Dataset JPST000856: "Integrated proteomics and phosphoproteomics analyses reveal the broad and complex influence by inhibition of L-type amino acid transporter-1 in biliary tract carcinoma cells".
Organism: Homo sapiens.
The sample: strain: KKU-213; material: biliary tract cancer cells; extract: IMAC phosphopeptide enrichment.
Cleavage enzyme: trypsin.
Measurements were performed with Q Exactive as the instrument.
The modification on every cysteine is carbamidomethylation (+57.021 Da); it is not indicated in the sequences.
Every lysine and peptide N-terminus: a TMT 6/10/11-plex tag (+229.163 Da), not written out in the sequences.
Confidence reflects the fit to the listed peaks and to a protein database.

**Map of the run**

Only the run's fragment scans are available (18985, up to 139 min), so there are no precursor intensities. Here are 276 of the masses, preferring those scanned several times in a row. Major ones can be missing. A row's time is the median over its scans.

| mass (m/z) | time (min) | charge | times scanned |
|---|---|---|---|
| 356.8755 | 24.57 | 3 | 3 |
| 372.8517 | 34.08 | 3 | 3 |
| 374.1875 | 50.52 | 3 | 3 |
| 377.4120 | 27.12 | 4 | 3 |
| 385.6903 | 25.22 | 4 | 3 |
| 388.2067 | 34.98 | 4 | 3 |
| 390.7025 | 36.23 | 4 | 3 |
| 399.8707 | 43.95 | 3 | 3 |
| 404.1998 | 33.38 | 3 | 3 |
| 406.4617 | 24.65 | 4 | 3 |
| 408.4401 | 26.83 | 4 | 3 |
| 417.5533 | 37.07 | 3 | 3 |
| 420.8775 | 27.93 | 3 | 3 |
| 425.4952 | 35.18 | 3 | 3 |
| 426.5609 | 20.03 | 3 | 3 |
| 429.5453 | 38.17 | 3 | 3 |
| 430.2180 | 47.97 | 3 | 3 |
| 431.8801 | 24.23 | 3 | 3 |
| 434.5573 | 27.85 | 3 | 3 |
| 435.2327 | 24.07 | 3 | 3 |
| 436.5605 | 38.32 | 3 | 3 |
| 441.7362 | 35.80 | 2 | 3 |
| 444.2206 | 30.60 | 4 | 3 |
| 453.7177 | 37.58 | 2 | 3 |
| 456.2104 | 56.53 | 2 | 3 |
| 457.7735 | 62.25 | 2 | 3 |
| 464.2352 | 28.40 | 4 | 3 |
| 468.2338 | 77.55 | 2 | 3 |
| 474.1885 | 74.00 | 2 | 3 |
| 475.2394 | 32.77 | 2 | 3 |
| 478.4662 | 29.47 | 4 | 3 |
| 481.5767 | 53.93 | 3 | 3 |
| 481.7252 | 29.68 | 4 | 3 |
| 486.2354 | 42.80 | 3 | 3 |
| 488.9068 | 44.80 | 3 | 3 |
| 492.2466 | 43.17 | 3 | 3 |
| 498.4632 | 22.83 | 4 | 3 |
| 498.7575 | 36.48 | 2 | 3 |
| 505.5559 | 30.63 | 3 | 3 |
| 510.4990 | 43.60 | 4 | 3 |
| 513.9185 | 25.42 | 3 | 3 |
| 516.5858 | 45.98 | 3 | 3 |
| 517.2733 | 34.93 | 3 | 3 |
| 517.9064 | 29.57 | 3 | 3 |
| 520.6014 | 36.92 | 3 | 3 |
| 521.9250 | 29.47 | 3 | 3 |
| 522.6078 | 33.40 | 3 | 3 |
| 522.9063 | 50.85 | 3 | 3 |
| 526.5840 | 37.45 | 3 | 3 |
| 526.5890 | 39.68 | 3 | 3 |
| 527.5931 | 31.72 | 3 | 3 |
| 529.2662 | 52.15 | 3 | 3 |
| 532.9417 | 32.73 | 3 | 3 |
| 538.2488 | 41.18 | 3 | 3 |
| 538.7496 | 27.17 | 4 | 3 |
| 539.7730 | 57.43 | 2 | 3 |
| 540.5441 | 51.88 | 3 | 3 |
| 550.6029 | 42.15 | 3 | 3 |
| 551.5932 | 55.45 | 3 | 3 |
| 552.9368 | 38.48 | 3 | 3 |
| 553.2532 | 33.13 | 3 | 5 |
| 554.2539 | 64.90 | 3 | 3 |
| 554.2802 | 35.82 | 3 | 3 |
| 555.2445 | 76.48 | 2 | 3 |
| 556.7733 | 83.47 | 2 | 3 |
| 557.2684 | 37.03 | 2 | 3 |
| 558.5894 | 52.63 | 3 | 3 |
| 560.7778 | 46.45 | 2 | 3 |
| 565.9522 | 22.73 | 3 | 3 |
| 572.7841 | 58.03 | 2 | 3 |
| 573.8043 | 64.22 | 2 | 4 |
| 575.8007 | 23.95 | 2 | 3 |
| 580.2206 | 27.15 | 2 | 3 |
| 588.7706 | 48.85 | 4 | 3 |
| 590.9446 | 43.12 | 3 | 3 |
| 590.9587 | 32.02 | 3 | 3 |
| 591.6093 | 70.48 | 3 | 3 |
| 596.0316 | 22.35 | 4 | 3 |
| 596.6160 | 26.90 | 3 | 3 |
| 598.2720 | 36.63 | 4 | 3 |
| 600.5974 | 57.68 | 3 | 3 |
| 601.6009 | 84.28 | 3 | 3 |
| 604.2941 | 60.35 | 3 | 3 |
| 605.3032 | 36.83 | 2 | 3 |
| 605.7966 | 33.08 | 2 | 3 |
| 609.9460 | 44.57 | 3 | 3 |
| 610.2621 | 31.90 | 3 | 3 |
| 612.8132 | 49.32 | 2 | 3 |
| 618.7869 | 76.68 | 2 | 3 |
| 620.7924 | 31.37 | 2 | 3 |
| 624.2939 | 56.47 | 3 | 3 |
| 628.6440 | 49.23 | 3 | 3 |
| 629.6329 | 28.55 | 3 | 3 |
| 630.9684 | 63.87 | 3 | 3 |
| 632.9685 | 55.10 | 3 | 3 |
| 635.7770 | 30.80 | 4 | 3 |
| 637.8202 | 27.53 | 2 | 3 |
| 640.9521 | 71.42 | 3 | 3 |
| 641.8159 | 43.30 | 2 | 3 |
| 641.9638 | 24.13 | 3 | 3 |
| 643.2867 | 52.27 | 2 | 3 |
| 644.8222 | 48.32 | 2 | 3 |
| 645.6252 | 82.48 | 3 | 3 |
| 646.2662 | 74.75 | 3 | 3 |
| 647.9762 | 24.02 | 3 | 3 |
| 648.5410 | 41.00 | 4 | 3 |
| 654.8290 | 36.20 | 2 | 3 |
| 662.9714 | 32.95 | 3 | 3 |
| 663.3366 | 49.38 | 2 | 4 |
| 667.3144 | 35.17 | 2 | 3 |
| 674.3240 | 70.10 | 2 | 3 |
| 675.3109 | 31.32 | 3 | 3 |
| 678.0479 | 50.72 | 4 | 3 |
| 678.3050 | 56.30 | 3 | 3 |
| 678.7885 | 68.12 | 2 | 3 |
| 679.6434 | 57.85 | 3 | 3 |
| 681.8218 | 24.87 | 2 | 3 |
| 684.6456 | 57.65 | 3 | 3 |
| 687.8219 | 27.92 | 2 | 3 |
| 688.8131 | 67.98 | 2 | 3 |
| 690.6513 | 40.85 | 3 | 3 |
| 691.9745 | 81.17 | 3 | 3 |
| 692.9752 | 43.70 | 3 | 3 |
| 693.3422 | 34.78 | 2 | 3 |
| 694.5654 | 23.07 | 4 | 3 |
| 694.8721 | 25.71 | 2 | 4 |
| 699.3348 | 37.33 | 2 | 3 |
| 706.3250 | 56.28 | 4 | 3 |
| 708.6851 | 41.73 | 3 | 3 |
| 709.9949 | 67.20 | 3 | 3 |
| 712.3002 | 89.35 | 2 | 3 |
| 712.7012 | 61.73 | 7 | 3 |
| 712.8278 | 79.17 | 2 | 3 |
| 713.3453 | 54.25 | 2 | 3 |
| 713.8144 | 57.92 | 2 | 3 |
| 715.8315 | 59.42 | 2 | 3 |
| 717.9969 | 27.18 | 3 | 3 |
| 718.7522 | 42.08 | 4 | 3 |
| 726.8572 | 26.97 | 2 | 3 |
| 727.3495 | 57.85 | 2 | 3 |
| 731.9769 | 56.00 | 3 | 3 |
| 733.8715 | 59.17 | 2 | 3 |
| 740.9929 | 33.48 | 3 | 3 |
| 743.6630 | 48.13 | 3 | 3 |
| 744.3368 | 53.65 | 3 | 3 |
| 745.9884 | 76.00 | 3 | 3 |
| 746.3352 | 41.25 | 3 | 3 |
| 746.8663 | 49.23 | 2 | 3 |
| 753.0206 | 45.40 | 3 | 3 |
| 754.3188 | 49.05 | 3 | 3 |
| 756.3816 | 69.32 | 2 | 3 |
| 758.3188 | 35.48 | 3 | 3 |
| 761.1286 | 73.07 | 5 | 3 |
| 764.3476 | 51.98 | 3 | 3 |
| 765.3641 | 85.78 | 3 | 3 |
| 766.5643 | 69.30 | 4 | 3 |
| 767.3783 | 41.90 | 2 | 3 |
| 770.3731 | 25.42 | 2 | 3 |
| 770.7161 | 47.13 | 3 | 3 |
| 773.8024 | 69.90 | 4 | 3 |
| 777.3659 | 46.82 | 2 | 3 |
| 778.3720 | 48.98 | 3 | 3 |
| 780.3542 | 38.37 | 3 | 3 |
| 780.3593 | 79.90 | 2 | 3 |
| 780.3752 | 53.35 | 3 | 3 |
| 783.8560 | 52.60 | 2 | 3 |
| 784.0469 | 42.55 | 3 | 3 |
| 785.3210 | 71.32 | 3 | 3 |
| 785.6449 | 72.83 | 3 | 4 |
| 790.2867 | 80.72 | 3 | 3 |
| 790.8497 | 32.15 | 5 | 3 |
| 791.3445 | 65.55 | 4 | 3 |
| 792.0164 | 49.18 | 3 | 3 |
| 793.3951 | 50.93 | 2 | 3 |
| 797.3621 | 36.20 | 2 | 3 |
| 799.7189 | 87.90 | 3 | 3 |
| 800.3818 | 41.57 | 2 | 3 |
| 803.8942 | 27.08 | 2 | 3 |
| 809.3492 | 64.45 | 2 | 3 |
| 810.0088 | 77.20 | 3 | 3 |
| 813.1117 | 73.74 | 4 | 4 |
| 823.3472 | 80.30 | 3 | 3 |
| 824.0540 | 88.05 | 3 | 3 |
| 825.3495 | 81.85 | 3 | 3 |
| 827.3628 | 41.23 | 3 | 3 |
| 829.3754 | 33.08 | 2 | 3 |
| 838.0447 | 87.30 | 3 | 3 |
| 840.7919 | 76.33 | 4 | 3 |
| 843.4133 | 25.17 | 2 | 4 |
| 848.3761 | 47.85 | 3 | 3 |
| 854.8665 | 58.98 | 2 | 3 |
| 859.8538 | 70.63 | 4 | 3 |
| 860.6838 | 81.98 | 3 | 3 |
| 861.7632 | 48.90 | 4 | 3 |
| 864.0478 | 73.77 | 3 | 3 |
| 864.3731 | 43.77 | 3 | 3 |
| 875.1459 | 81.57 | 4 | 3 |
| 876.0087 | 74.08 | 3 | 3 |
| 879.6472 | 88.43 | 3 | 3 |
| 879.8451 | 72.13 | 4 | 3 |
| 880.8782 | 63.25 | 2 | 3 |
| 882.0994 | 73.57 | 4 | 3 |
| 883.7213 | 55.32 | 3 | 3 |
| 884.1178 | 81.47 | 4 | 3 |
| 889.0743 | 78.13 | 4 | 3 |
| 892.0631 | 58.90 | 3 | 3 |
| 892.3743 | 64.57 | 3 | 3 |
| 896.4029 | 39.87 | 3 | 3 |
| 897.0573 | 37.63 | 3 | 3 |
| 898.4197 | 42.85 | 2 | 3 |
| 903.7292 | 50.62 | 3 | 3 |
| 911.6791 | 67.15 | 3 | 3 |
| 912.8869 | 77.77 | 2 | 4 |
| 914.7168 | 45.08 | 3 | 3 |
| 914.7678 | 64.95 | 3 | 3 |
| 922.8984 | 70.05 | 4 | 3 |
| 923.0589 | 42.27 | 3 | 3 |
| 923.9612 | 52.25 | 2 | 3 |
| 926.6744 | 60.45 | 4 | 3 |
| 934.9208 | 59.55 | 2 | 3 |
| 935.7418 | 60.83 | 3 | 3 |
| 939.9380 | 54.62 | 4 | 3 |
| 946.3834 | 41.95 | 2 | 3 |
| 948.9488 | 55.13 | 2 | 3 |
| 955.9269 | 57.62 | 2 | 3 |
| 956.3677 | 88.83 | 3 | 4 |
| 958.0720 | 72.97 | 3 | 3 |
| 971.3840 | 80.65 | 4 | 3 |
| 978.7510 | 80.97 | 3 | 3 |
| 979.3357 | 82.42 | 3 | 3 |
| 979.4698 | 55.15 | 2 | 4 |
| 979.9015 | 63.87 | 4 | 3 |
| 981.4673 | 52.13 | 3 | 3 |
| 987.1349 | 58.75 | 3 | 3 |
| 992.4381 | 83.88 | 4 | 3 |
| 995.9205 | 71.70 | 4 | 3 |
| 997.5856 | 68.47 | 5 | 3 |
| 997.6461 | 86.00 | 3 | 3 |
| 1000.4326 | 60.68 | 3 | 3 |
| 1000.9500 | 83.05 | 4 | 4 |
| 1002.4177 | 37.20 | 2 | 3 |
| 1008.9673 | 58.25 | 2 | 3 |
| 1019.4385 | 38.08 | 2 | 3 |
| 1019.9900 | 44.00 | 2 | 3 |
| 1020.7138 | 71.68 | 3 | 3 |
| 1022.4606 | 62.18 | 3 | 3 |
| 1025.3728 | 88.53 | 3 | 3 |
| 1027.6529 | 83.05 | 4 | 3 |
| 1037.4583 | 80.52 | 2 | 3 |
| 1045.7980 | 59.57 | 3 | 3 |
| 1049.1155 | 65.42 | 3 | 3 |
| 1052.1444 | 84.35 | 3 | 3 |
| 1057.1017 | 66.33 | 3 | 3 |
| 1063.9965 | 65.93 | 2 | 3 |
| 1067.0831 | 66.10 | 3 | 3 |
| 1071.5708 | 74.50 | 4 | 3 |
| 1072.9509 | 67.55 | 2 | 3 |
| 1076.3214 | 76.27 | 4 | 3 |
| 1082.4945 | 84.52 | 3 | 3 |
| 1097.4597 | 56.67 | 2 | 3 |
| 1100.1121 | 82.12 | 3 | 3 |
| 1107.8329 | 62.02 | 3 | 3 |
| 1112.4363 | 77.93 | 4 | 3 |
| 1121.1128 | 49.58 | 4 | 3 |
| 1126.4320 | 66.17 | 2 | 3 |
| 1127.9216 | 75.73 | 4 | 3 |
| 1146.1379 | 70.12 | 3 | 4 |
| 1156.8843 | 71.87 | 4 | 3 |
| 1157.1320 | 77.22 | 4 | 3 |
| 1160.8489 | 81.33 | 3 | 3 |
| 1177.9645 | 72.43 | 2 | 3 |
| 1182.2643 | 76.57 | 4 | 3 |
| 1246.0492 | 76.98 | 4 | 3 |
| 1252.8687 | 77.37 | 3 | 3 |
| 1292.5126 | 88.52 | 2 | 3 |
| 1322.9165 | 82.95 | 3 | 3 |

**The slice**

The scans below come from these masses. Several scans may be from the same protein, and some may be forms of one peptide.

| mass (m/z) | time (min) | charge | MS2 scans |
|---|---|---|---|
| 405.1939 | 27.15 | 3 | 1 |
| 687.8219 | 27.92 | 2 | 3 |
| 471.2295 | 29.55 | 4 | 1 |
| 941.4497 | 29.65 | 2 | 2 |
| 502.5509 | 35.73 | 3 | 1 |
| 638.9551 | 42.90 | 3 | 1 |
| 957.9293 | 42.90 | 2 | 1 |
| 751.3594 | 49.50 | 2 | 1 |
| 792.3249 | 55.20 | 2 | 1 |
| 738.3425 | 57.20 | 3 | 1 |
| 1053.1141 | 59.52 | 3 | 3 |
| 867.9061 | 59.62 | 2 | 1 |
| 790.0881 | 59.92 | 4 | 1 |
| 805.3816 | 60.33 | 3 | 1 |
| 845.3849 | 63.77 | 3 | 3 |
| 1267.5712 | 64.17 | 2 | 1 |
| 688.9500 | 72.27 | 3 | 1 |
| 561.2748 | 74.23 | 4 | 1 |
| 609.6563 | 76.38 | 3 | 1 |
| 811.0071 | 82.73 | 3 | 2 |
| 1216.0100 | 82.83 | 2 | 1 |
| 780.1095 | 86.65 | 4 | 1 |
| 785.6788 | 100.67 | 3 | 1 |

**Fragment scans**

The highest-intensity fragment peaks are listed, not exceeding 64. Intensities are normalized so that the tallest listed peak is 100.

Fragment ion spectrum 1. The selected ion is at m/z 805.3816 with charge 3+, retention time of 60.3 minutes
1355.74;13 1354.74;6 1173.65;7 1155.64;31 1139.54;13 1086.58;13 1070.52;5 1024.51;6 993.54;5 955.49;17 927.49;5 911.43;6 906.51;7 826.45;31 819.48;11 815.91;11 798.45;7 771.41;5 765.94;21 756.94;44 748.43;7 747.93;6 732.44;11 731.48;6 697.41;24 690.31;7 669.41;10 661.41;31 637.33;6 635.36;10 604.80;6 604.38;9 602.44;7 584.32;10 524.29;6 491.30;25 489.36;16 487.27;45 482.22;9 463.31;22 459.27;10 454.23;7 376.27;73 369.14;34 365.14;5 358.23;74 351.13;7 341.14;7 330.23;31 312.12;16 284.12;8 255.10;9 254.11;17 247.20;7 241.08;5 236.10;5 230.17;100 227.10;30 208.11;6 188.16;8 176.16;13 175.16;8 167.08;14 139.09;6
Interpretation: QEPLEEDS[Phospho]PSSSSAGLDK 0.95
Protein: Fos-related antigen 2 (FOSL2, P15408)
Annotation: int. EP (227.10), intact tag (230.17), a1 (330.23), b1 (358.23), y1 (376.27), a2 (459.27), b2 (487.27), y2 (491.30), b3 (584.32), y3 (604.38), y4 (661.41), a4 (669.41), b4 (697.41), y5 (732.44), a5 (798.45), y6 (819.48), b5 (826.45), y7 (906.51), a6 (927.49), b6 (955.49), y8 (993.54), b7 (1070.52), b8-H3PO4 (1139.54)

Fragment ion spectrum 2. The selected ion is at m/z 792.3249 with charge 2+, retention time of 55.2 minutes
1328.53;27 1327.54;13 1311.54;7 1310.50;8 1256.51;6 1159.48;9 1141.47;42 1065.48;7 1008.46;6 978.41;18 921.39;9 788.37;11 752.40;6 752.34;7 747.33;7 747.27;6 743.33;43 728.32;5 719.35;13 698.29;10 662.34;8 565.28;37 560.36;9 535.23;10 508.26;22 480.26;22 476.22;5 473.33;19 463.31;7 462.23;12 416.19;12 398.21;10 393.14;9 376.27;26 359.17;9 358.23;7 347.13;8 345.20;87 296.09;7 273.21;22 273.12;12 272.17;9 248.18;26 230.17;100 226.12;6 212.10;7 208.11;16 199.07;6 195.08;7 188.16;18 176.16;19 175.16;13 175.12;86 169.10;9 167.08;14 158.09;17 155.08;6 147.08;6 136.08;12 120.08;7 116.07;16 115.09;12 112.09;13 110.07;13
Interpretation: DYGPGS[Phospho]YGGMDR 0.99
Protein: DBIRD complex subunit ZNF326 (ZNF326, Q5BKZ1)
Annotation: R-NH3 immonium (112.09), Y immonium (136.08), int. GP (155.08), y1-NH3 (158.09), y1 (175.12), int. GPG (212.10), intact tag (230.17), y2-NH3 (273.12), b1 (345.20), a2 (480.26), b2 (508.26), y5 (535.23), b3 (565.28), y6 (698.29), b5 (719.35), precursor-H3PO4²⁺ (743.33), b6-H3PO4 (788.37), y9-H3PO4 (921.39), y10-H3PO4 (978.41), b8-H3PO4 (1008.46), b9-H3PO4 (1065.48), y11-H3PO4 (1141.47), b11-H3PO4 (1311.54)

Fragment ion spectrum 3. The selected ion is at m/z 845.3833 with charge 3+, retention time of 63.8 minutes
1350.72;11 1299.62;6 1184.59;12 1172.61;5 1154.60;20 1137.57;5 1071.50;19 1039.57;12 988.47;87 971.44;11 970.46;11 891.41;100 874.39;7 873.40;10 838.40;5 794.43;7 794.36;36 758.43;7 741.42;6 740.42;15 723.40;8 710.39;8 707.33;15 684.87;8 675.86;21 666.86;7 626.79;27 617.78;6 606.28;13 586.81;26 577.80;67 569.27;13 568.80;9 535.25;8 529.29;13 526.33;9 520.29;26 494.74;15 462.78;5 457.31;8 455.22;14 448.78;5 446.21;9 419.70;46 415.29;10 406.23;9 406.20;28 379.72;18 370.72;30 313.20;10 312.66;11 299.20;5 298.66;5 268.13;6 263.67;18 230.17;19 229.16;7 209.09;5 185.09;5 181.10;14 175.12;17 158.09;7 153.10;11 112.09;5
Interpretation: ARS[Phospho]VDALDDLT[Phospho]PPSTAESGSR 0.99
Protein: Lipolysis-stimulated lipoprotein receptor (LSR, Q86X29)
Annotation: R-NH3 immonium (112.09), y1-NH3 (158.09), y1 (175.12), int. PS (185.09), b2²⁺ (229.16), intact tag (230.17), b3-H3PO4²⁺ (263.67), y5²⁺ (268.13), b3²⁺ (312.66), b4-H3PO4²⁺ (313.20), b5-H3PO4²⁺ (370.72), y4 (406.20), b6-H3PO4²⁺ (406.23), b5²⁺ (419.70), y9²⁺ (446.21), b6²⁺ (455.22), b2 (457.31), b7-H3PO4²⁺ (462.78), y10²⁺ (494.74), b8-H3PO4²⁺ (520.29), b3-H3PO4 (526.33), y5 (535.25), b8²⁺ (569.27), b9-H3PO4²⁺ (577.80), y6 (606.28), b9-H2O²⁺ (617.78), b9²⁺ (626.79), y7 (707.33), b5-H3PO4 (740.42), y8 (794.36), b5 (838.40), y9-H2O (873.40), y9-NH3 (874.39), y9 (891.41), y10-H2O (970.46), y10-NH3 (971.44), y10 (988.47), b8-H3PO4 (1039.57), y11-H3PO4 (1071.50), b9-H3PO4 (1154.60), y12-H3PO4 (1184.59), y13-H3PO4 (1299.62)

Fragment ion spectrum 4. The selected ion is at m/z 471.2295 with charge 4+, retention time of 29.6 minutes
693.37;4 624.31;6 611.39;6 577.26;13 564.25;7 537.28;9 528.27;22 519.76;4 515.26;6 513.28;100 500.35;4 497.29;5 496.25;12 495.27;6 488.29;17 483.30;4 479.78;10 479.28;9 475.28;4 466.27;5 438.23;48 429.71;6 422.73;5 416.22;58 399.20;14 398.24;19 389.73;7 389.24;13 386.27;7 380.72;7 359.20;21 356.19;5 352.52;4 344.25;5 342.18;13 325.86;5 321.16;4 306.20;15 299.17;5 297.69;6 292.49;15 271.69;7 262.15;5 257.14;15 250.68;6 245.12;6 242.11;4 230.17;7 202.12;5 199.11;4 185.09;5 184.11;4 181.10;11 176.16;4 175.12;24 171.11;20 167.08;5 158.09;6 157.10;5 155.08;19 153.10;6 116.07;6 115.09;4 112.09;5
Interpretation: RRS[Phospho]PS[Phospho]PTPTPGPSR 0.65; RRS[Phospho]PSPT[Phospho]PTPGPSR 0.20; RRS[Phospho]PSPTPT[Phospho]PGPSR 0.10
Localization is not certain.
Protein: Histone H3-like centromeric protein A (CENPA, P49450)
Annotation (best match): R-NH3 immonium (112.09), int. PG (155.08), int. PS-CO (157.10), y1-NH3 (158.09), int. PS-H2O (167.08), int. PT-CO (171.11), y1 (175.12), int. PT-H2O (181.10), int. PS (185.09), int. PT (199.11), intact tag (230.17), int. GPS (242.11), y2-NH3 (245.12), y5²⁺ (257.14), y2 (262.15), b2²⁺ (271.69), b3-H3PO4²⁺ (306.20), y3-NH3 (342.18), y7²⁺ (356.19), y3 (359.20), b1 (386.27), y4-NH3 (399.20), y4 (416.22), b5-H3PO4²⁺ (438.23), y5-H2O (495.27), y5-NH3 (496.25), y5 (513.28), b7-H3PO4²⁺ (537.28), b7-H2O²⁺ (577.26), b3-H3PO4 (611.39), y7-H2O (693.37)

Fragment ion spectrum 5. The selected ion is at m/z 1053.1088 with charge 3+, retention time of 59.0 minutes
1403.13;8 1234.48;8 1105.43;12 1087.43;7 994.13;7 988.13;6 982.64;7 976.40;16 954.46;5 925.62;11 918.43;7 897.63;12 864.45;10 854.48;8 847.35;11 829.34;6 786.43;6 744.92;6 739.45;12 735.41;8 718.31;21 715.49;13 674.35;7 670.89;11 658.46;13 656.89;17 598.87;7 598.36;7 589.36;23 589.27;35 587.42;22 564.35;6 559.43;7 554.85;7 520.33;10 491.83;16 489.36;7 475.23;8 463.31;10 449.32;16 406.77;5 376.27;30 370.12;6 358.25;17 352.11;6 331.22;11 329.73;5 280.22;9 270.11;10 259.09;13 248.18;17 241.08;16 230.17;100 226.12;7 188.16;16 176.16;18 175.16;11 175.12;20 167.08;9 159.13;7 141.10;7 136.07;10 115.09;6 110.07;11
Interpretation: KAGPLGGS[Phospho]SY[Phospho]EEEEEEEEGGGGGER 0.65; KAGPLGGSS[Phospho]Y[Phospho]EEEEEEEEGGGGGER 0.15; KAGPLGGS[Phospho]S[Phospho]YEEEEEEEEGGGGGER 0.05
Localization is not certain.
Protein: Nectin-1 (NECTIN1, Q15223)
Annotation (best match): Y immonium (136.07), y1 (175.12), int. AGP (226.12), intact tag (230.17), b2²⁺ (329.73), b3²⁺ (358.25), b4²⁺ (406.77), b5²⁺ (463.31), y5 (475.23), b6²⁺ (491.83), b7²⁺ (520.33), b8-H3PO4²⁺ (554.85), a1 (559.43), b1 (587.42), y7 (589.27), b9-H3PO4²⁺ (598.36), b9-H3PO4²⁺ isotope (598.87), b2 (658.46), b3 (715.49), y8 (718.31), y9-H2O (829.34), y9 (847.35), a5 (897.63), b5 (925.62), y10 (976.40), b6 (982.64), y11-H2O (1087.43), y11 (1105.43), y12 (1234.48)

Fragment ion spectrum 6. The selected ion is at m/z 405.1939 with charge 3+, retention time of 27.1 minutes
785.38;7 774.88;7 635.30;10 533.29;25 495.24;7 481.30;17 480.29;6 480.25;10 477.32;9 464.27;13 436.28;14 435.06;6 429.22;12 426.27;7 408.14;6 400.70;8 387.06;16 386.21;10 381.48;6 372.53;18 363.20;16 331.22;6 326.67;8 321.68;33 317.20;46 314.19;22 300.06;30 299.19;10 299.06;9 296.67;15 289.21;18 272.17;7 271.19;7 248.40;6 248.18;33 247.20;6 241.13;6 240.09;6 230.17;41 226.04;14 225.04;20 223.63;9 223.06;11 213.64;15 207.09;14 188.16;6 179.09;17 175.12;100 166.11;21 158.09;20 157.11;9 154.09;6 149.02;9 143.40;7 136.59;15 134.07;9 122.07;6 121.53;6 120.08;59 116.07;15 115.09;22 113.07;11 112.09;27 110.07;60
Interpretation: SFS[Phospho]HDRR 0.90
Protein: Periphilin-1 (PPHLN1, Q8NEY8)
Annotation: H immonium (110.07), R-NH3 immonium (112.09), F immonium (120.08), y1-H2O (157.11), y1-NH3 (158.09), y2²⁺ (166.11), y1 (175.12), y3²⁺ (223.63), intact tag (230.17), a1 (289.21), y2-NH3 (314.19), b1 (317.20), y5-H3PO4²⁺ (326.67), y2 (331.22), precursor-H3PO4³⁺ (372.53), y3-NH3 (429.22), a2 (436.28), b2 (464.27), b3-H3PO4 (533.29), b5-H3PO4 (785.38)

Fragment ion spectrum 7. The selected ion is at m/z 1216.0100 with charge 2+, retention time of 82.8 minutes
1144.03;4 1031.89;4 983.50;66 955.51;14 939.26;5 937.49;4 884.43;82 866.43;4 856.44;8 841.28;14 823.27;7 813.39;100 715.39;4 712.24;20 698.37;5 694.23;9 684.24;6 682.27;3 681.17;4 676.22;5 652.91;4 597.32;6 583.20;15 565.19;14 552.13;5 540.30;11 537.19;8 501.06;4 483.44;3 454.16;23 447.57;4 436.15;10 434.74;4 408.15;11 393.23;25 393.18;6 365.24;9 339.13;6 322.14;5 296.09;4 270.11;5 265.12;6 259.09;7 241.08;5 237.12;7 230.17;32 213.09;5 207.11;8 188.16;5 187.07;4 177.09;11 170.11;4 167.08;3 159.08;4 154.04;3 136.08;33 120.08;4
Interpretation: YFGTDAVPDGS[Phospho]DEEEVAYTG 0.75; YFGTDAVPDGSDEEEVAYT[Phospho]G 0.15
Localization is not certain.
Protein: Uridine-cytidine kinase-like 1 (UCKL1, Q9NWZ5)
Annotation (best match): F immonium (120.08), Y immonium (136.08), y2-H2O (159.08), y2 (177.09), int. DA (187.07), int. PD (213.09), intact tag (230.17), int. YT-CO (237.12), int. EE-H2O (241.08), int. EE (259.09), int. YT (265.12), int. PDG (270.11), y3-H2O (322.14), a1 (365.24), y4-H2O (393.18), b1 (393.23), b2 (540.30), int. PDGS[Phospho]D (552.13), b3 (597.32), int. PDGS[Phospho]DE (681.17), b4 (698.37), b5 (813.39), a6 (856.44), b6-H2O (866.43), b6 (884.43), a7 (955.51), b7 (983.50)

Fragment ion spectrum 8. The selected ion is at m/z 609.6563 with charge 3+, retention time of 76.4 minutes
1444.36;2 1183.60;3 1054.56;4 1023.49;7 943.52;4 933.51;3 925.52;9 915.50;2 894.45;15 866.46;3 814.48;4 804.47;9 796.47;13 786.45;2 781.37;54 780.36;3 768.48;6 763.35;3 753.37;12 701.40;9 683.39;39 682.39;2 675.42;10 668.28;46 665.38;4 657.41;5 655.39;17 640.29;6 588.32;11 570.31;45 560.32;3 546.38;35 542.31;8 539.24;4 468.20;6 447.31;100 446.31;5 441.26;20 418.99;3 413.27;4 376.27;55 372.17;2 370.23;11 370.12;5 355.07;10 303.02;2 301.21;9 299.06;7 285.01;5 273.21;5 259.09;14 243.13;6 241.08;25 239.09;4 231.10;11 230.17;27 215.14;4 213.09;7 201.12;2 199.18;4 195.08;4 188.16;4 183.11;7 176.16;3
Interpretation: AS[Phospho]AELIEEEVAK 0.99
Protein: Histidine--tRNA ligase, cytoplasmic (HARS1, P12081)
Annotation: int. EL-CO (215.14), intact tag (230.17), int. EE-CO (231.10), int. EE-H2O (241.08), int. EL (243.13), int. EE (259.09), a1 (273.21), b1 (301.21), b2-H3PO4 (370.23), int. IEE (372.17), y1 (376.27), b3-H3PO4 (441.26), y2 (447.31), b2 (468.20), b3 (539.24), y3 (546.38), b4-H3PO4 (570.31), a4 (640.29), y4-H2O (657.41), b4 (668.28), y4 (675.42), b5-H3PO4 (683.39), a5 (753.37), b5-H2O (763.35), b5 (781.37), y5-H2O (786.45), b6-H3PO4 (796.47), y5 (804.47), a6 (866.46), b6 (894.45), y6-H2O (915.50), b7-H3PO4 (925.52), y6 (933.51), b7 (1023.49), b8-H3PO4 (1054.56), b9-H3PO4 (1183.60)

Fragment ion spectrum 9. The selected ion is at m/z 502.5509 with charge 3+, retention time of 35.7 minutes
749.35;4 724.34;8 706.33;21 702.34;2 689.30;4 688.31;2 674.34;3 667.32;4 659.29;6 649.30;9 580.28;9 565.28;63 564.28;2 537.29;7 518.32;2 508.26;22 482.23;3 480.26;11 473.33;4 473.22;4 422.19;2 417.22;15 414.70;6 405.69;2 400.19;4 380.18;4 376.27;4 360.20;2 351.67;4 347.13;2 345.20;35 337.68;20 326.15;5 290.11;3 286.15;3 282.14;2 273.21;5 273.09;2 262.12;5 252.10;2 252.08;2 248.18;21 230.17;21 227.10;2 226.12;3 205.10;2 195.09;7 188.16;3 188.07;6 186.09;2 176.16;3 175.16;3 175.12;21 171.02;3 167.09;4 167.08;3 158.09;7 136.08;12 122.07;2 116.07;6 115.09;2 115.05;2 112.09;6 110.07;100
Interpretation: DYGHGS[Phospho]YGGQR 0.99
Protein: DBIRD complex subunit ZNF326 (ZNF326, Q5BKZ1)
Annotation: H immonium (110.07), R-NH3 immonium (112.09), int. GG (115.05), Y immonium (136.08), y1-NH3 (158.09), int. GH-CO (167.09), y1 (175.12), int. GQ (186.09), int. GH (195.09), intact tag (230.17), y2-NH3 (286.15), b1 (345.20), b4²⁺ (351.67), y3 (360.20), b5²⁺ (380.18), y4-NH3 (400.19), b6-H3PO4²⁺ (414.70), y4 (417.22), y8-H3PO4²⁺ (422.19), a2 (480.26), b2 (508.26), a3 (537.29), b3 (565.28), y5 (580.28), y6-H3PO4 (649.30), a4 (674.34), b4 (702.34), y7-H3PO4 (706.33)

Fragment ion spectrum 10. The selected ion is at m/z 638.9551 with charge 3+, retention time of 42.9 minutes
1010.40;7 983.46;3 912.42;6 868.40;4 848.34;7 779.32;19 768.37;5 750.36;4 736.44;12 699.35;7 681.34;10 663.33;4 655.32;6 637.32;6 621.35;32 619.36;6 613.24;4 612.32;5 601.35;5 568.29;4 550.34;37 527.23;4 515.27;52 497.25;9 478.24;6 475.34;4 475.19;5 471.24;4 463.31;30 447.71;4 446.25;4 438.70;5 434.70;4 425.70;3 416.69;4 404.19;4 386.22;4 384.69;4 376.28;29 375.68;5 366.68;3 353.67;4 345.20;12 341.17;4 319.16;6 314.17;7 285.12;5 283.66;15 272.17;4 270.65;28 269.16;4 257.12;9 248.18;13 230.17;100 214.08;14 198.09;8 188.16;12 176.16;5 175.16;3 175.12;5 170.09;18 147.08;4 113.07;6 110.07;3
Interpretation: DTS[Phospho]PSSGS[Phospho]AVSSSK 0.50; DTS[Phospho]PSS[Phospho]GSAVSSSK 0.35; DTS[Phospho]PS[Phospho]SGSAVSSSK 0.10
Localization is not certain.
Protein: Periphilin-1 (PPHLN1, Q8NEY8)
Annotation (best match): intact tag (230.17), b1 (345.20), y1 (376.28), b2 (446.25), y2 (463.31), b3-H3PO4 (515.27), y3 (550.34), b4-H3PO4 (612.32), b3 (613.24), y4-H2O (619.36), b5-H3PO4 (699.35), y5 (736.44), b5-H2O (779.32), b8-H3PO4 (1010.40)

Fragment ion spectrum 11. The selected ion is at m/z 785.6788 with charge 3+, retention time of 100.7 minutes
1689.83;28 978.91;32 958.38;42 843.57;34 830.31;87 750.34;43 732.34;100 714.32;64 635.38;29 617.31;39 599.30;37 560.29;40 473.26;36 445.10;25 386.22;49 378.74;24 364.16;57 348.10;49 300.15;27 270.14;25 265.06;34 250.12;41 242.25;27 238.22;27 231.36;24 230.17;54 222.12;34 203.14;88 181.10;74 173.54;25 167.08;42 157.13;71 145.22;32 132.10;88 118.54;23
Interpretation: SS[Phospho]SSGDQSSDSLNS[Phospho]PTLLAL 0.35; SS[Phospho]SSGDQSSDSLNSPT[Phospho]LLAL 0.10; S[Phospho]SSSGDQSSDSLNS[Phospho]PTLLAL 0.05; SSS[Phospho]SGDQSSDSLNS[Phospho]PTLLAL 0.05; something else 0.45
Localization is not certain.
Protein: Fos-related antigen 2 (FOSL2, P15408), if the peptide is right
Annotation (best match): y1 (132.10), y2 (203.14), intact tag (230.17), b2-H3PO4 (386.22), b3-H3PO4 (473.26), b4-H3PO4 (560.29), b5-H3PO4 (617.31), b6-H3PO4 (732.34), b6 (830.31), b7 (958.38)

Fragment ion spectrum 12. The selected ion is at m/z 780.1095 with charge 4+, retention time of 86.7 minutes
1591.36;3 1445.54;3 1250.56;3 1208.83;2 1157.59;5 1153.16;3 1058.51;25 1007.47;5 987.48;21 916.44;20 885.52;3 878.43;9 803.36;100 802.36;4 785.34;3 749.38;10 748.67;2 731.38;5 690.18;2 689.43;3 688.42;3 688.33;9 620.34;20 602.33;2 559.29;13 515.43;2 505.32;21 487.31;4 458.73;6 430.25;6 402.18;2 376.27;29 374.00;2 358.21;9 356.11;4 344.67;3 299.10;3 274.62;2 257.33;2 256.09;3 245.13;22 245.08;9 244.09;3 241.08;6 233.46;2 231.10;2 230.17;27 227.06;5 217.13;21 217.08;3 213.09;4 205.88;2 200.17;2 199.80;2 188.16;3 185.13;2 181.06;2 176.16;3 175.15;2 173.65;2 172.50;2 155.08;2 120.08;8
Interpretation: AEEEDLAAVPFLAS[Phospho]DNEEEEDEK 0.99
Protein: E3 ubiquitin-protein ligase HERC2 (HERC2, O95714)
Annotation: F immonium (120.08), int. LA (185.13), int. ED-CO (217.08), int. PF-CO (217.13), int. ED-H2O (227.06), intact tag (230.17), int. NE (244.09), int. ED (245.08), int. PF (245.13), int. PFL (358.21), y1 (376.27), b2 (430.25), y2-H2O (487.31), y2 (505.32), b3 (559.29), y3-H2O (602.33), y3 (620.34), b4 (688.33), y4-H2O (731.38), y4 (749.38), b5-H2O (785.34), b5 (803.36), y5 (878.43), b6 (916.44), b7 (987.48), y6 (1007.47), b8 (1058.51), b9 (1157.59), y8 (1250.56)

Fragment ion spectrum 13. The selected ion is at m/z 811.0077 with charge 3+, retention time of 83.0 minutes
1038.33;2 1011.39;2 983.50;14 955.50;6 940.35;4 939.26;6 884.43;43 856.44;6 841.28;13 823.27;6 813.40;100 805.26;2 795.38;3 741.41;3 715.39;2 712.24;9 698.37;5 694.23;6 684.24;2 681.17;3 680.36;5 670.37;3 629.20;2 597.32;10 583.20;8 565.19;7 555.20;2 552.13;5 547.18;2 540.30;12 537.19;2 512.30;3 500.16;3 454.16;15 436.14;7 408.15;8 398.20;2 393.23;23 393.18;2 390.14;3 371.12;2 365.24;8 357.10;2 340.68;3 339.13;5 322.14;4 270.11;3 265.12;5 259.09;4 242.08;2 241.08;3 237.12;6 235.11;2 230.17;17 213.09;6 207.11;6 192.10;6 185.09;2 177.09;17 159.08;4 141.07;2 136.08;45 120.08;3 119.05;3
Interpretation: YFGTDAVPDGS[Phospho]DEEEVAYTG 0.80; YFGTDAVPDGSDEEEVAYT[Phospho]G 0.05
Localization is not certain.
Protein: Uridine-cytidine kinase-like 1 (UCKL1, Q9NWZ5)
Annotation (best match): F immonium (120.08), Y immonium (136.08), y2-H2O (159.08), y2 (177.09), int. PD-CO (185.09), int. AY-CO (207.11), int. PD (213.09), intact tag (230.17), int. AY (235.11), int. YT-CO (237.12), int. EE-H2O (241.08), int. EE (259.09), int. YT (265.12), int. PDG (270.11), y3-H2O (322.14), a1 (365.24), y4-H2O (393.18), b1 (393.23), a2 (512.30), b2 (540.30), int. PDGS[Phospho]D (552.13), b3 (597.32), a4 (670.37), b4-H2O (680.36), int. PDGS[Phospho]DE (681.17), b4 (698.37), b5-H2O (795.38), b5 (813.40), a6 (856.44), b6 (884.43), a7 (955.50), b7 (983.50)

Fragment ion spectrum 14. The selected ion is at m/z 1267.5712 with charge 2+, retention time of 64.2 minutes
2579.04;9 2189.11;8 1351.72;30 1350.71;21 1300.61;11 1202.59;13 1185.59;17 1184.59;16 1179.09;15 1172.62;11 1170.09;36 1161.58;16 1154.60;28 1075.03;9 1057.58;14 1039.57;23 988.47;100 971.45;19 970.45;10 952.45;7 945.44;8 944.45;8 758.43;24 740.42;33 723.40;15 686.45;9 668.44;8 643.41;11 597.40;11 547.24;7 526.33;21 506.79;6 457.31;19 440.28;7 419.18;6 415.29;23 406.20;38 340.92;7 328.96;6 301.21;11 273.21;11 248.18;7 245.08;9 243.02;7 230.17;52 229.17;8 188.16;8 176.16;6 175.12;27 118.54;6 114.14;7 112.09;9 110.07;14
The same neutral mass as scan 3, in a different charge state and at about the same time. Recurring here: scan 3's b2, y1, y4 and y10.
Interpretation: ARS[Phospho]VDALDDLT[Phospho]PPSTAESGSR 0.90
Protein: Lipolysis-stimulated lipoprotein receptor (LSR, Q86X29)
Annotation: R-NH3 immonium (112.09), y1 (175.12), intact tag (230.17), a1 (273.21), b1 (301.21), y4 (406.20), b2-NH3 (440.28), b2 (457.31), b3-H3PO4 (526.33), b5-H3PO4 (740.42), y10-H2O (970.45), y10-NH3 (971.45), y10 (988.47), b8-H3PO4 (1039.57), b9-H3PO4 (1154.60), y12-H3PO4 (1184.59), y12-H3PO4 isotope (1185.59)

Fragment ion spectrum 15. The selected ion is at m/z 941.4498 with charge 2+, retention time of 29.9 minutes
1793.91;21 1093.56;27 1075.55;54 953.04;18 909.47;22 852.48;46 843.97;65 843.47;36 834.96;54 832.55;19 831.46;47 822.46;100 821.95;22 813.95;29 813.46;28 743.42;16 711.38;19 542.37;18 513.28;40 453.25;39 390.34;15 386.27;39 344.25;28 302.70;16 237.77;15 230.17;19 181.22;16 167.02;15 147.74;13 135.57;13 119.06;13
Interpretation: RRS[Phospho]PS[Phospho]PTPTPGPSR 0.75; RRS[Phospho]PSPT[Phospho]PTPGPSR 0.10; something else 0.15
Localization is not certain.
Protein: Histone H3-like centromeric protein A (CENPA, P49450)
Annotation (best match): intact tag (230.17), b1 (386.27), y5 (513.28), b2 (542.37), y7 (711.38), y9 (909.47), y11-H3PO4 (1075.55)

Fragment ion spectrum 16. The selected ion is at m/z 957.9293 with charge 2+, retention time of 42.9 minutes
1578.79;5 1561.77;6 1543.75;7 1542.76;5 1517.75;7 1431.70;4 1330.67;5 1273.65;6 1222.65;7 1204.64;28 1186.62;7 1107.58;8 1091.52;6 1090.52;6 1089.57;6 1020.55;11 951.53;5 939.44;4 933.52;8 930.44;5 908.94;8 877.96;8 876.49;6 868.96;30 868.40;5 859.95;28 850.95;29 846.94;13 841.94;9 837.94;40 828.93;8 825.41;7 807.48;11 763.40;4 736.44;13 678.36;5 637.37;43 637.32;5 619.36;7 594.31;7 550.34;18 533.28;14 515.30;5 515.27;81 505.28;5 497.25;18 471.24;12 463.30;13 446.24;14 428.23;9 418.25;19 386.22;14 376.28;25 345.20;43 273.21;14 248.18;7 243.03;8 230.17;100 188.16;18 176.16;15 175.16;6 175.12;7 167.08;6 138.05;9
Interpretation: DTS[Phospho]PSS[Phospho]GSAVSSSK 0.45; DTS[Phospho]PSSGS[Phospho]AVSSSK 0.40; DTS[Phospho]PS[Phospho]SGSAVSSSK 0.10
Localization is not certain.
Protein: Periphilin-1 (PPHLN1, Q8NEY8)
Annotation (best match): intact tag (230.17), b1 (345.20), y1 (376.28), a2 (418.25), b2-H2O (428.23), b2 (446.24), y2 (463.30), b3-H3PO4 (515.27), y3 (550.34), y4-H2O (619.36), y4 (637.37), y5 (736.44), y6 (807.48), y7-H2O (876.49), precursor-H3PO4²⁺ (908.94), y8-H2O (933.52), y8 (951.53), y9-H3PO4 (1020.55), y10-H3PO4 (1107.58), y11-H3PO4 (1204.64)

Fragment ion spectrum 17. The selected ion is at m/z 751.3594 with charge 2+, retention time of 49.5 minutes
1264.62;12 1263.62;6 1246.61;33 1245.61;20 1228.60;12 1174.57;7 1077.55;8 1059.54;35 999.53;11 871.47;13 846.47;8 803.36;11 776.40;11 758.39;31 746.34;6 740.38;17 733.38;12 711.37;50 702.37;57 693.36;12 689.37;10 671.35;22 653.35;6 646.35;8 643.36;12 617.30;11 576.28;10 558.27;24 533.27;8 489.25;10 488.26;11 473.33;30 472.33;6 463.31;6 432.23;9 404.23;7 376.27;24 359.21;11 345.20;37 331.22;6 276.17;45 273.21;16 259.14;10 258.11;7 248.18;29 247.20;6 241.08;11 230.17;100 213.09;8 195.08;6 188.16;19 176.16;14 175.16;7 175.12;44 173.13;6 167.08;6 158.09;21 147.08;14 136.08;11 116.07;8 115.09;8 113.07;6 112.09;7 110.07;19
Interpretation: DSGS[Phospho]ISLQETR 0.80; DSGSIS[Phospho]LQETR 0.20
Localization is not certain.
Protein: STE20-like serine/threonine-protein kinase (SLK, Q9H2G2)
Annotation (best match): R-NH3 immonium (112.09), y1-NH3 (158.09), y1 (175.12), intact tag (230.17), y2-NH3 (259.14), y2 (276.17), b1 (345.20), a2 (404.23), b2 (432.23), b3 (489.25), y4 (533.27), b4-H3PO4 (558.27), y5 (646.35), b5-H3PO4 (671.35), precursor-H3PO4²⁺ (702.37), y6 (733.38), b6-H3PO4 (758.39), y7 (846.47), b7-H3PO4 (871.47), b8-H3PO4 (999.53), y10-H3PO4 (1059.54)

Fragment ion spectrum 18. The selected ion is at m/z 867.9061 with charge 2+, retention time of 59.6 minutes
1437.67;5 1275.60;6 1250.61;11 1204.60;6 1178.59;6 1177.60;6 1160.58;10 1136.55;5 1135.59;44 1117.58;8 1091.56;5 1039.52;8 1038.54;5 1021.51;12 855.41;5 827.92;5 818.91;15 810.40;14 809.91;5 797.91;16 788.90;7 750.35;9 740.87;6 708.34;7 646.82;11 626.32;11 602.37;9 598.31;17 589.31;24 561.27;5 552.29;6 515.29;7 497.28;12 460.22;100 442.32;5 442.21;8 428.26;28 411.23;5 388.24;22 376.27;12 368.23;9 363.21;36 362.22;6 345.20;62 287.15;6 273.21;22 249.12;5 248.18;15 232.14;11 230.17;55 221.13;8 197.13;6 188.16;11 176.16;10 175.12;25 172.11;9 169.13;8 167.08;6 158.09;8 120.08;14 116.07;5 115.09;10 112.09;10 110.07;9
Interpretation: DN[Deamidated]T[Phospho]FFRESPVGR 0.90
Protein: Periphilin-1 (PPHLN1, Q8NEY8)
Annotation: R-NH3 immonium (112.09), F immonium (120.08), y1-NH3 (158.09), int. PV-CO (169.13), y1 (175.12), int. PV (197.13), intact tag (230.17), y2 (232.14), b1 (345.20), y4-NH3 (411.23), y4 (428.26), b2-H2O (442.21), b2 (460.22), y5-H2O (497.28), y5 (515.29), y10-H3PO4²⁺ (589.31), y6-H2O (626.32), y11-H3PO4²⁺ (646.82), precursor-H3PO4²⁺ (818.91), y10-H3PO4 (1177.60)

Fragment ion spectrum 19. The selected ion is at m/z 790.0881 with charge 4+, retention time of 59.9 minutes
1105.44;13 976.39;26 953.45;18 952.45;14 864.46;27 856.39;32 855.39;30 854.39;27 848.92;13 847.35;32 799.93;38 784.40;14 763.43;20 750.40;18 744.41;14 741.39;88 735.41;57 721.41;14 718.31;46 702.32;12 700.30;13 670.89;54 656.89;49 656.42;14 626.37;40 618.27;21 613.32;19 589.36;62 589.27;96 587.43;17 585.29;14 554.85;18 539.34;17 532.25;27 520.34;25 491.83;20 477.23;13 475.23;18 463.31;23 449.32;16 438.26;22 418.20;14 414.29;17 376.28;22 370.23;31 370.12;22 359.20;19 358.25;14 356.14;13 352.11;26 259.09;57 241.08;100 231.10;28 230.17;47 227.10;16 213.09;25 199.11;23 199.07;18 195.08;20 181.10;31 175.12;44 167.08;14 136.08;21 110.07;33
Interpretation: KAGPLGGS[Phospho]S[Phospho]YEEEEEEEEGGGGGER 0.55; KAGPLGGS[Phospho]SY[Phospho]EEEEEEEEGGGGGER 0.35; KAGPLGGSS[Phospho]Y[Phospho]EEEEEEEEGGGGGER 0.10
Localization is not certain.
Protein: Nectin-1 (NECTIN1, Q15223)
Annotation (best match): Y immonium (136.08), y1 (175.12), y3²⁺ (181.10), intact tag (230.17), b3²⁺ (358.25), y4 (418.20), b5²⁺ (463.31), y5 (475.23), b6²⁺ (491.83), b7²⁺ (520.34), y6 (532.25), b8-H3PO4²⁺ (554.85), b1 (587.43), y7 (589.27), y8-H2O (700.30), y8 (718.31), b11-H3PO4²⁺ (784.40), y9 (847.35), b12-H3PO4²⁺ (848.92), y10 (976.39), y11 (1105.44)

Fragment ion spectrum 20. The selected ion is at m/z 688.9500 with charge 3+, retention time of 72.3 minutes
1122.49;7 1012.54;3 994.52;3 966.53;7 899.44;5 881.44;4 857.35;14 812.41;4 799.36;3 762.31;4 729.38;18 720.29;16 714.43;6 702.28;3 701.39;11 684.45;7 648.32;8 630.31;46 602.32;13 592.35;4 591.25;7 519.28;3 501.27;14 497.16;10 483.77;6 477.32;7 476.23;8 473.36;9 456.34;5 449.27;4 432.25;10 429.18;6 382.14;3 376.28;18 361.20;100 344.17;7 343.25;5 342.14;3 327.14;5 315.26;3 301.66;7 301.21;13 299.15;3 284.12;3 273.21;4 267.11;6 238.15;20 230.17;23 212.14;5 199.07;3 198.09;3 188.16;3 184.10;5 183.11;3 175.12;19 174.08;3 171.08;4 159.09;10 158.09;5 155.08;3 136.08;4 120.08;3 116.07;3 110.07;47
Interpretation: AMS[Phospho]EVTS[Phospho]LHEDDWR 0.45; AMSEVT[Phospho]S[Phospho]LHEDDWR 0.30; AMS[Phospho]EVT[Phospho]SLHEDDWR 0.20
Localization is not certain.
Protein: Lipolysis-stimulated lipoprotein receptor (LSR, Q86X29)
Annotation (best match): H immonium (110.07), y1-NH3 (158.09), W immonium (159.09), y1 (175.12), intact tag (230.17), int. HE (267.11), a1 (273.21), b1 (301.21), y2-NH3 (344.17), y2 (361.20), int. TS[Phospho]L (382.14), y6²⁺ (429.18), b2 (432.25), y3 (476.23), int. S[Phospho]EVT (497.16), b3-H3PO4 (501.27), y4 (591.25), b4-H3PO4 (630.31), y5-H2O (702.28), y5 (720.29), b5-H3PO4 (729.38), y6 (857.35)

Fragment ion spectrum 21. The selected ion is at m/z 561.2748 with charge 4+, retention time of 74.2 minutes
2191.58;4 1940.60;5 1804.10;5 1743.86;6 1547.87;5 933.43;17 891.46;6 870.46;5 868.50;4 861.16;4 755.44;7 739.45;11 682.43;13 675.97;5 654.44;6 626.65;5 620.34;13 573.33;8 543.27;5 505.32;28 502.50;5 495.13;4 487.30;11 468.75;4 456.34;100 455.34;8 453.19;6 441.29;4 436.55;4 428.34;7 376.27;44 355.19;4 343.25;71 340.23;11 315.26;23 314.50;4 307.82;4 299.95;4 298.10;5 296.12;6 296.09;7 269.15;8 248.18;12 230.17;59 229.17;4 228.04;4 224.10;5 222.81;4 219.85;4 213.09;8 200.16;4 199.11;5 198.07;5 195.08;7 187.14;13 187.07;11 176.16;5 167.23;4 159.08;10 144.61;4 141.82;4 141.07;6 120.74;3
Interpretation: LLPEGEETLES[Phospho]DDEK 0.55; LLPEGEET[Phospho]LESDDEK 0.40
Localization is not certain.
Protein: UPF0690 protein C1orf52 (C1orf52, Q8N6N3)
Annotation (best match): int. EG-CO (159.08), int. EG (187.07), intact tag (230.17), a1 (315.26), b1 (343.25), y1 (376.27), a2 (428.34), b2 (456.34), y2-H2O (487.30), y2 (505.32), y3 (620.34), a4 (654.44), b4 (682.43), b5 (739.45), b6 (868.50), y6-H3PO4 (933.43)

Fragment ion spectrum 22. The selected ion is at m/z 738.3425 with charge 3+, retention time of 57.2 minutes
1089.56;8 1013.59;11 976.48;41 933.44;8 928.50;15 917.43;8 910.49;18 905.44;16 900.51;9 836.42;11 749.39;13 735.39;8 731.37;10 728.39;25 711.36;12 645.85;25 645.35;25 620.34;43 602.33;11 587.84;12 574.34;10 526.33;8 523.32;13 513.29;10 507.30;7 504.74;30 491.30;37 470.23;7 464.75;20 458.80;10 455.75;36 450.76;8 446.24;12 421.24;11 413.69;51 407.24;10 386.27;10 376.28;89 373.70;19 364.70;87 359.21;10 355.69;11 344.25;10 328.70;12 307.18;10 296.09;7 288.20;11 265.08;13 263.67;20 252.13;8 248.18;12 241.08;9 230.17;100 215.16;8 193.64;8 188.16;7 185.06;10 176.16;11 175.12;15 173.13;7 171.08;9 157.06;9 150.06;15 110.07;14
Interpretation: RAS[Phospho]SDLSIAS[Phospho]SEEDK 0.85; RAS[Phospho]SDLSIASS[Phospho]EEDK 0.05; RASS[Phospho]DLSIAS[Phospho]SEEDK 0.05
Localization is not certain.
Protein: STE20-like serine/threonine-protein kinase (SLK, Q9H2G2)
Annotation (best match): b1²⁺ (193.64), intact tag (230.17), b3-H3PO4²⁺ (263.67), b4-H3PO4²⁺ (307.18), b5-H3PO4²⁺ (364.70), y1 (376.28), b1 (386.27), b5²⁺ (413.69), b6-H3PO4²⁺ (421.24), b7-H3PO4²⁺ (464.75), b6²⁺ (470.23), y2 (491.30), b7-H2O²⁺ (504.74), b3-H3PO4 (526.33), y3-H2O (602.33), y3 (620.34), b5-H3PO4 (728.39), y4-H2O (731.37), y4 (749.39), y5 (836.42), y6-H3PO4 (905.44), b7-H3PO4 (928.50), y7-H3PO4 (976.48), y8-H3PO4 (1089.56)

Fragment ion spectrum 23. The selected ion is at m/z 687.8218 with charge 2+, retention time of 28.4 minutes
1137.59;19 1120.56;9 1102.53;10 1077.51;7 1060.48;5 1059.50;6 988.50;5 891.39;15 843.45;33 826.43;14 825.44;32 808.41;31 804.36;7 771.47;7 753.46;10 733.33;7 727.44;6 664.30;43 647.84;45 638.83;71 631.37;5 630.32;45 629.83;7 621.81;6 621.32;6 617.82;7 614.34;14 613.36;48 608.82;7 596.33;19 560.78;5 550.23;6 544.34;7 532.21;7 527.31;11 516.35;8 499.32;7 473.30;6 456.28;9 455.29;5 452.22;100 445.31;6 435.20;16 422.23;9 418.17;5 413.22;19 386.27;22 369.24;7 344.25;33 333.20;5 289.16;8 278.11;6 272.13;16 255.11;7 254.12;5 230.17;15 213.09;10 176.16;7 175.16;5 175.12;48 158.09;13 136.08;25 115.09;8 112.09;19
Interpretation: RSAS[Phospho]PDYNR 0.99
Protein: E3 ubiquitin-protein ligase TRIP12 (TRIP12, Q14669)
Annotation: R-NH3 immonium (112.09), Y immonium (136.08), y1-NH3 (158.09), y1 (175.12), int. PD (213.09), intact tag (230.17), y2-NH3 (272.13), int. YN (278.11), y2 (289.16), b1 (386.27), b6-H3PO4²⁺ (413.22), y3-NH3 (435.20), a2 (445.31), y3 (452.22), b2-H2O (455.29), b2-NH3 (456.28), b2 (473.30), a3 (516.35), b3-NH3 (527.31), b3 (544.34), y4-NH3 (550.23), b4-H3PO4 (613.36), precursor-H3PO4²⁺ (638.83), y5 (664.30), y6-H3PO4 (733.33), y7-H3PO4 (804.36), b6-H3PO4 (825.44), y8-H3PO4 (891.39), b7-H3PO4 (988.50)

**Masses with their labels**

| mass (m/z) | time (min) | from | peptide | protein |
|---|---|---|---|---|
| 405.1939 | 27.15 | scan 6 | SFS[Phospho]HDRR | PPHLN1 |
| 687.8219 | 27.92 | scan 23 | RSAS[Phospho]PDYNR | TRIP12 |
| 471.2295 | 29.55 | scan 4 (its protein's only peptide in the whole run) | RRS[Phospho]PS[Phospho]PTPTPGPSR (site uncertain) | CENPA (rests on one peptide) |
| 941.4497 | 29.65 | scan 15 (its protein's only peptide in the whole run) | RRS[Phospho]PS[Phospho]PTPTPGPSR (site uncertain) | CENPA (rests on one peptide) |
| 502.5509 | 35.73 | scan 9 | DYGHGS[Phospho]YGGQR | ZNF326 |
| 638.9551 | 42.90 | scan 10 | DTS[Phospho]PSSGS[Phospho]AVSSSK (site uncertain) | PPHLN1 |
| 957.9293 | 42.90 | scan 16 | DTS[Phospho]PSS[Phospho]GSAVSSSK (site uncertain) | PPHLN1 |
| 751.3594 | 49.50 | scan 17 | DSGS[Phospho]ISLQETR (site uncertain) | SLK |
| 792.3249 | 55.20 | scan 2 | DYGPGS[Phospho]YGGMDR | ZNF326 |
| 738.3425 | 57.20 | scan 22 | RAS[Phospho]SDLSIAS[Phospho]SEEDK (site uncertain) | SLK |
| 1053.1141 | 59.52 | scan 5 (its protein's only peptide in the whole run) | KAGPLGGS[Phospho]SY[Phospho]EEEEEEEEGGGGGER (site uncertain) | NECTIN1 (rests on one peptide) |
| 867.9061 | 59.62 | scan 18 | DN[Deamidated]T[Phospho]FFRESPVGR | PPHLN1 |
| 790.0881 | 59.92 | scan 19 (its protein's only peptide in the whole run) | KAGPLGGS[Phospho]S[Phospho]YEEEEEEEEGGGGGER (site uncertain) | NECTIN1 (rests on one peptide) |
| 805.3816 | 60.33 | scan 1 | QEPLEEDS[Phospho]PSSSSAGLDK | FOSL2 |
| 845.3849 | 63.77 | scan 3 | ARS[Phospho]VDALDDLT[Phospho]PPSTAESGSR | LSR |
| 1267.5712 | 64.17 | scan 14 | ARS[Phospho]VDALDDLT[Phospho]PPSTAESGSR | LSR |
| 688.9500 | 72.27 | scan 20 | AMS[Phospho]EVTS[Phospho]LHEDDWR (site uncertain) | LSR |
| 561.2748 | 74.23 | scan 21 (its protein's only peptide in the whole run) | LLPEGEETLES[Phospho]DDEK (site uncertain) | C1orf52 (rests on one peptide) |
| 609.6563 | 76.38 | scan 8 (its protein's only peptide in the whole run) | AS[Phospho]AELIEEEVAK | HARS1 (rests on one peptide) |
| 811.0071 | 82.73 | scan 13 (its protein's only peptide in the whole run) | YFGTDAVPDGS[Phospho]DEEEVAYTG (site uncertain) | UCKL1 (rests on one peptide) |
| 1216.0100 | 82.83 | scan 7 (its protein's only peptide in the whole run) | YFGTDAVPDGS[Phospho]DEEEVAYTG (site uncertain) | UCKL1 (rests on one peptide) |
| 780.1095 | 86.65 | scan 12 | AEEEDLAAVPFLAS[Phospho]DNEEEEDEK | HERC2 |
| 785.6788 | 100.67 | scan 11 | SS[Phospho]SSGDQSSDSLNS[Phospho]PTLLAL (only a guess) | FOSL2, if the peptide is right |

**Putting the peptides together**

- Scans 2 and 9: 2 peptides of DBIRD complex subunit ZNF326 (ZNF326, Q5BKZ1). These scans cover residues 25-47 of its 582 residues.
- Scans 3, 14 and 20: 2 peptides of Lipolysis-stimulated lipoprotein receptor (LSR, Q86X29). These scans cover residues 430-443 and 491-511 of its 649 residues.
- Scans 6, 10, 16 and 18: 3 peptides of Periphilin-1 (PPHLN1, Q8NEY8). These scans cover residues 66-72, 126-137 and 203-216 of its 458 residues.
- Scans 17 and 22: 2 peptides of STE20-like serine/threonine-protein kinase (SLK, Q9H2G2). These scans cover residues 338-352 and 776-786 of its 1235 residues.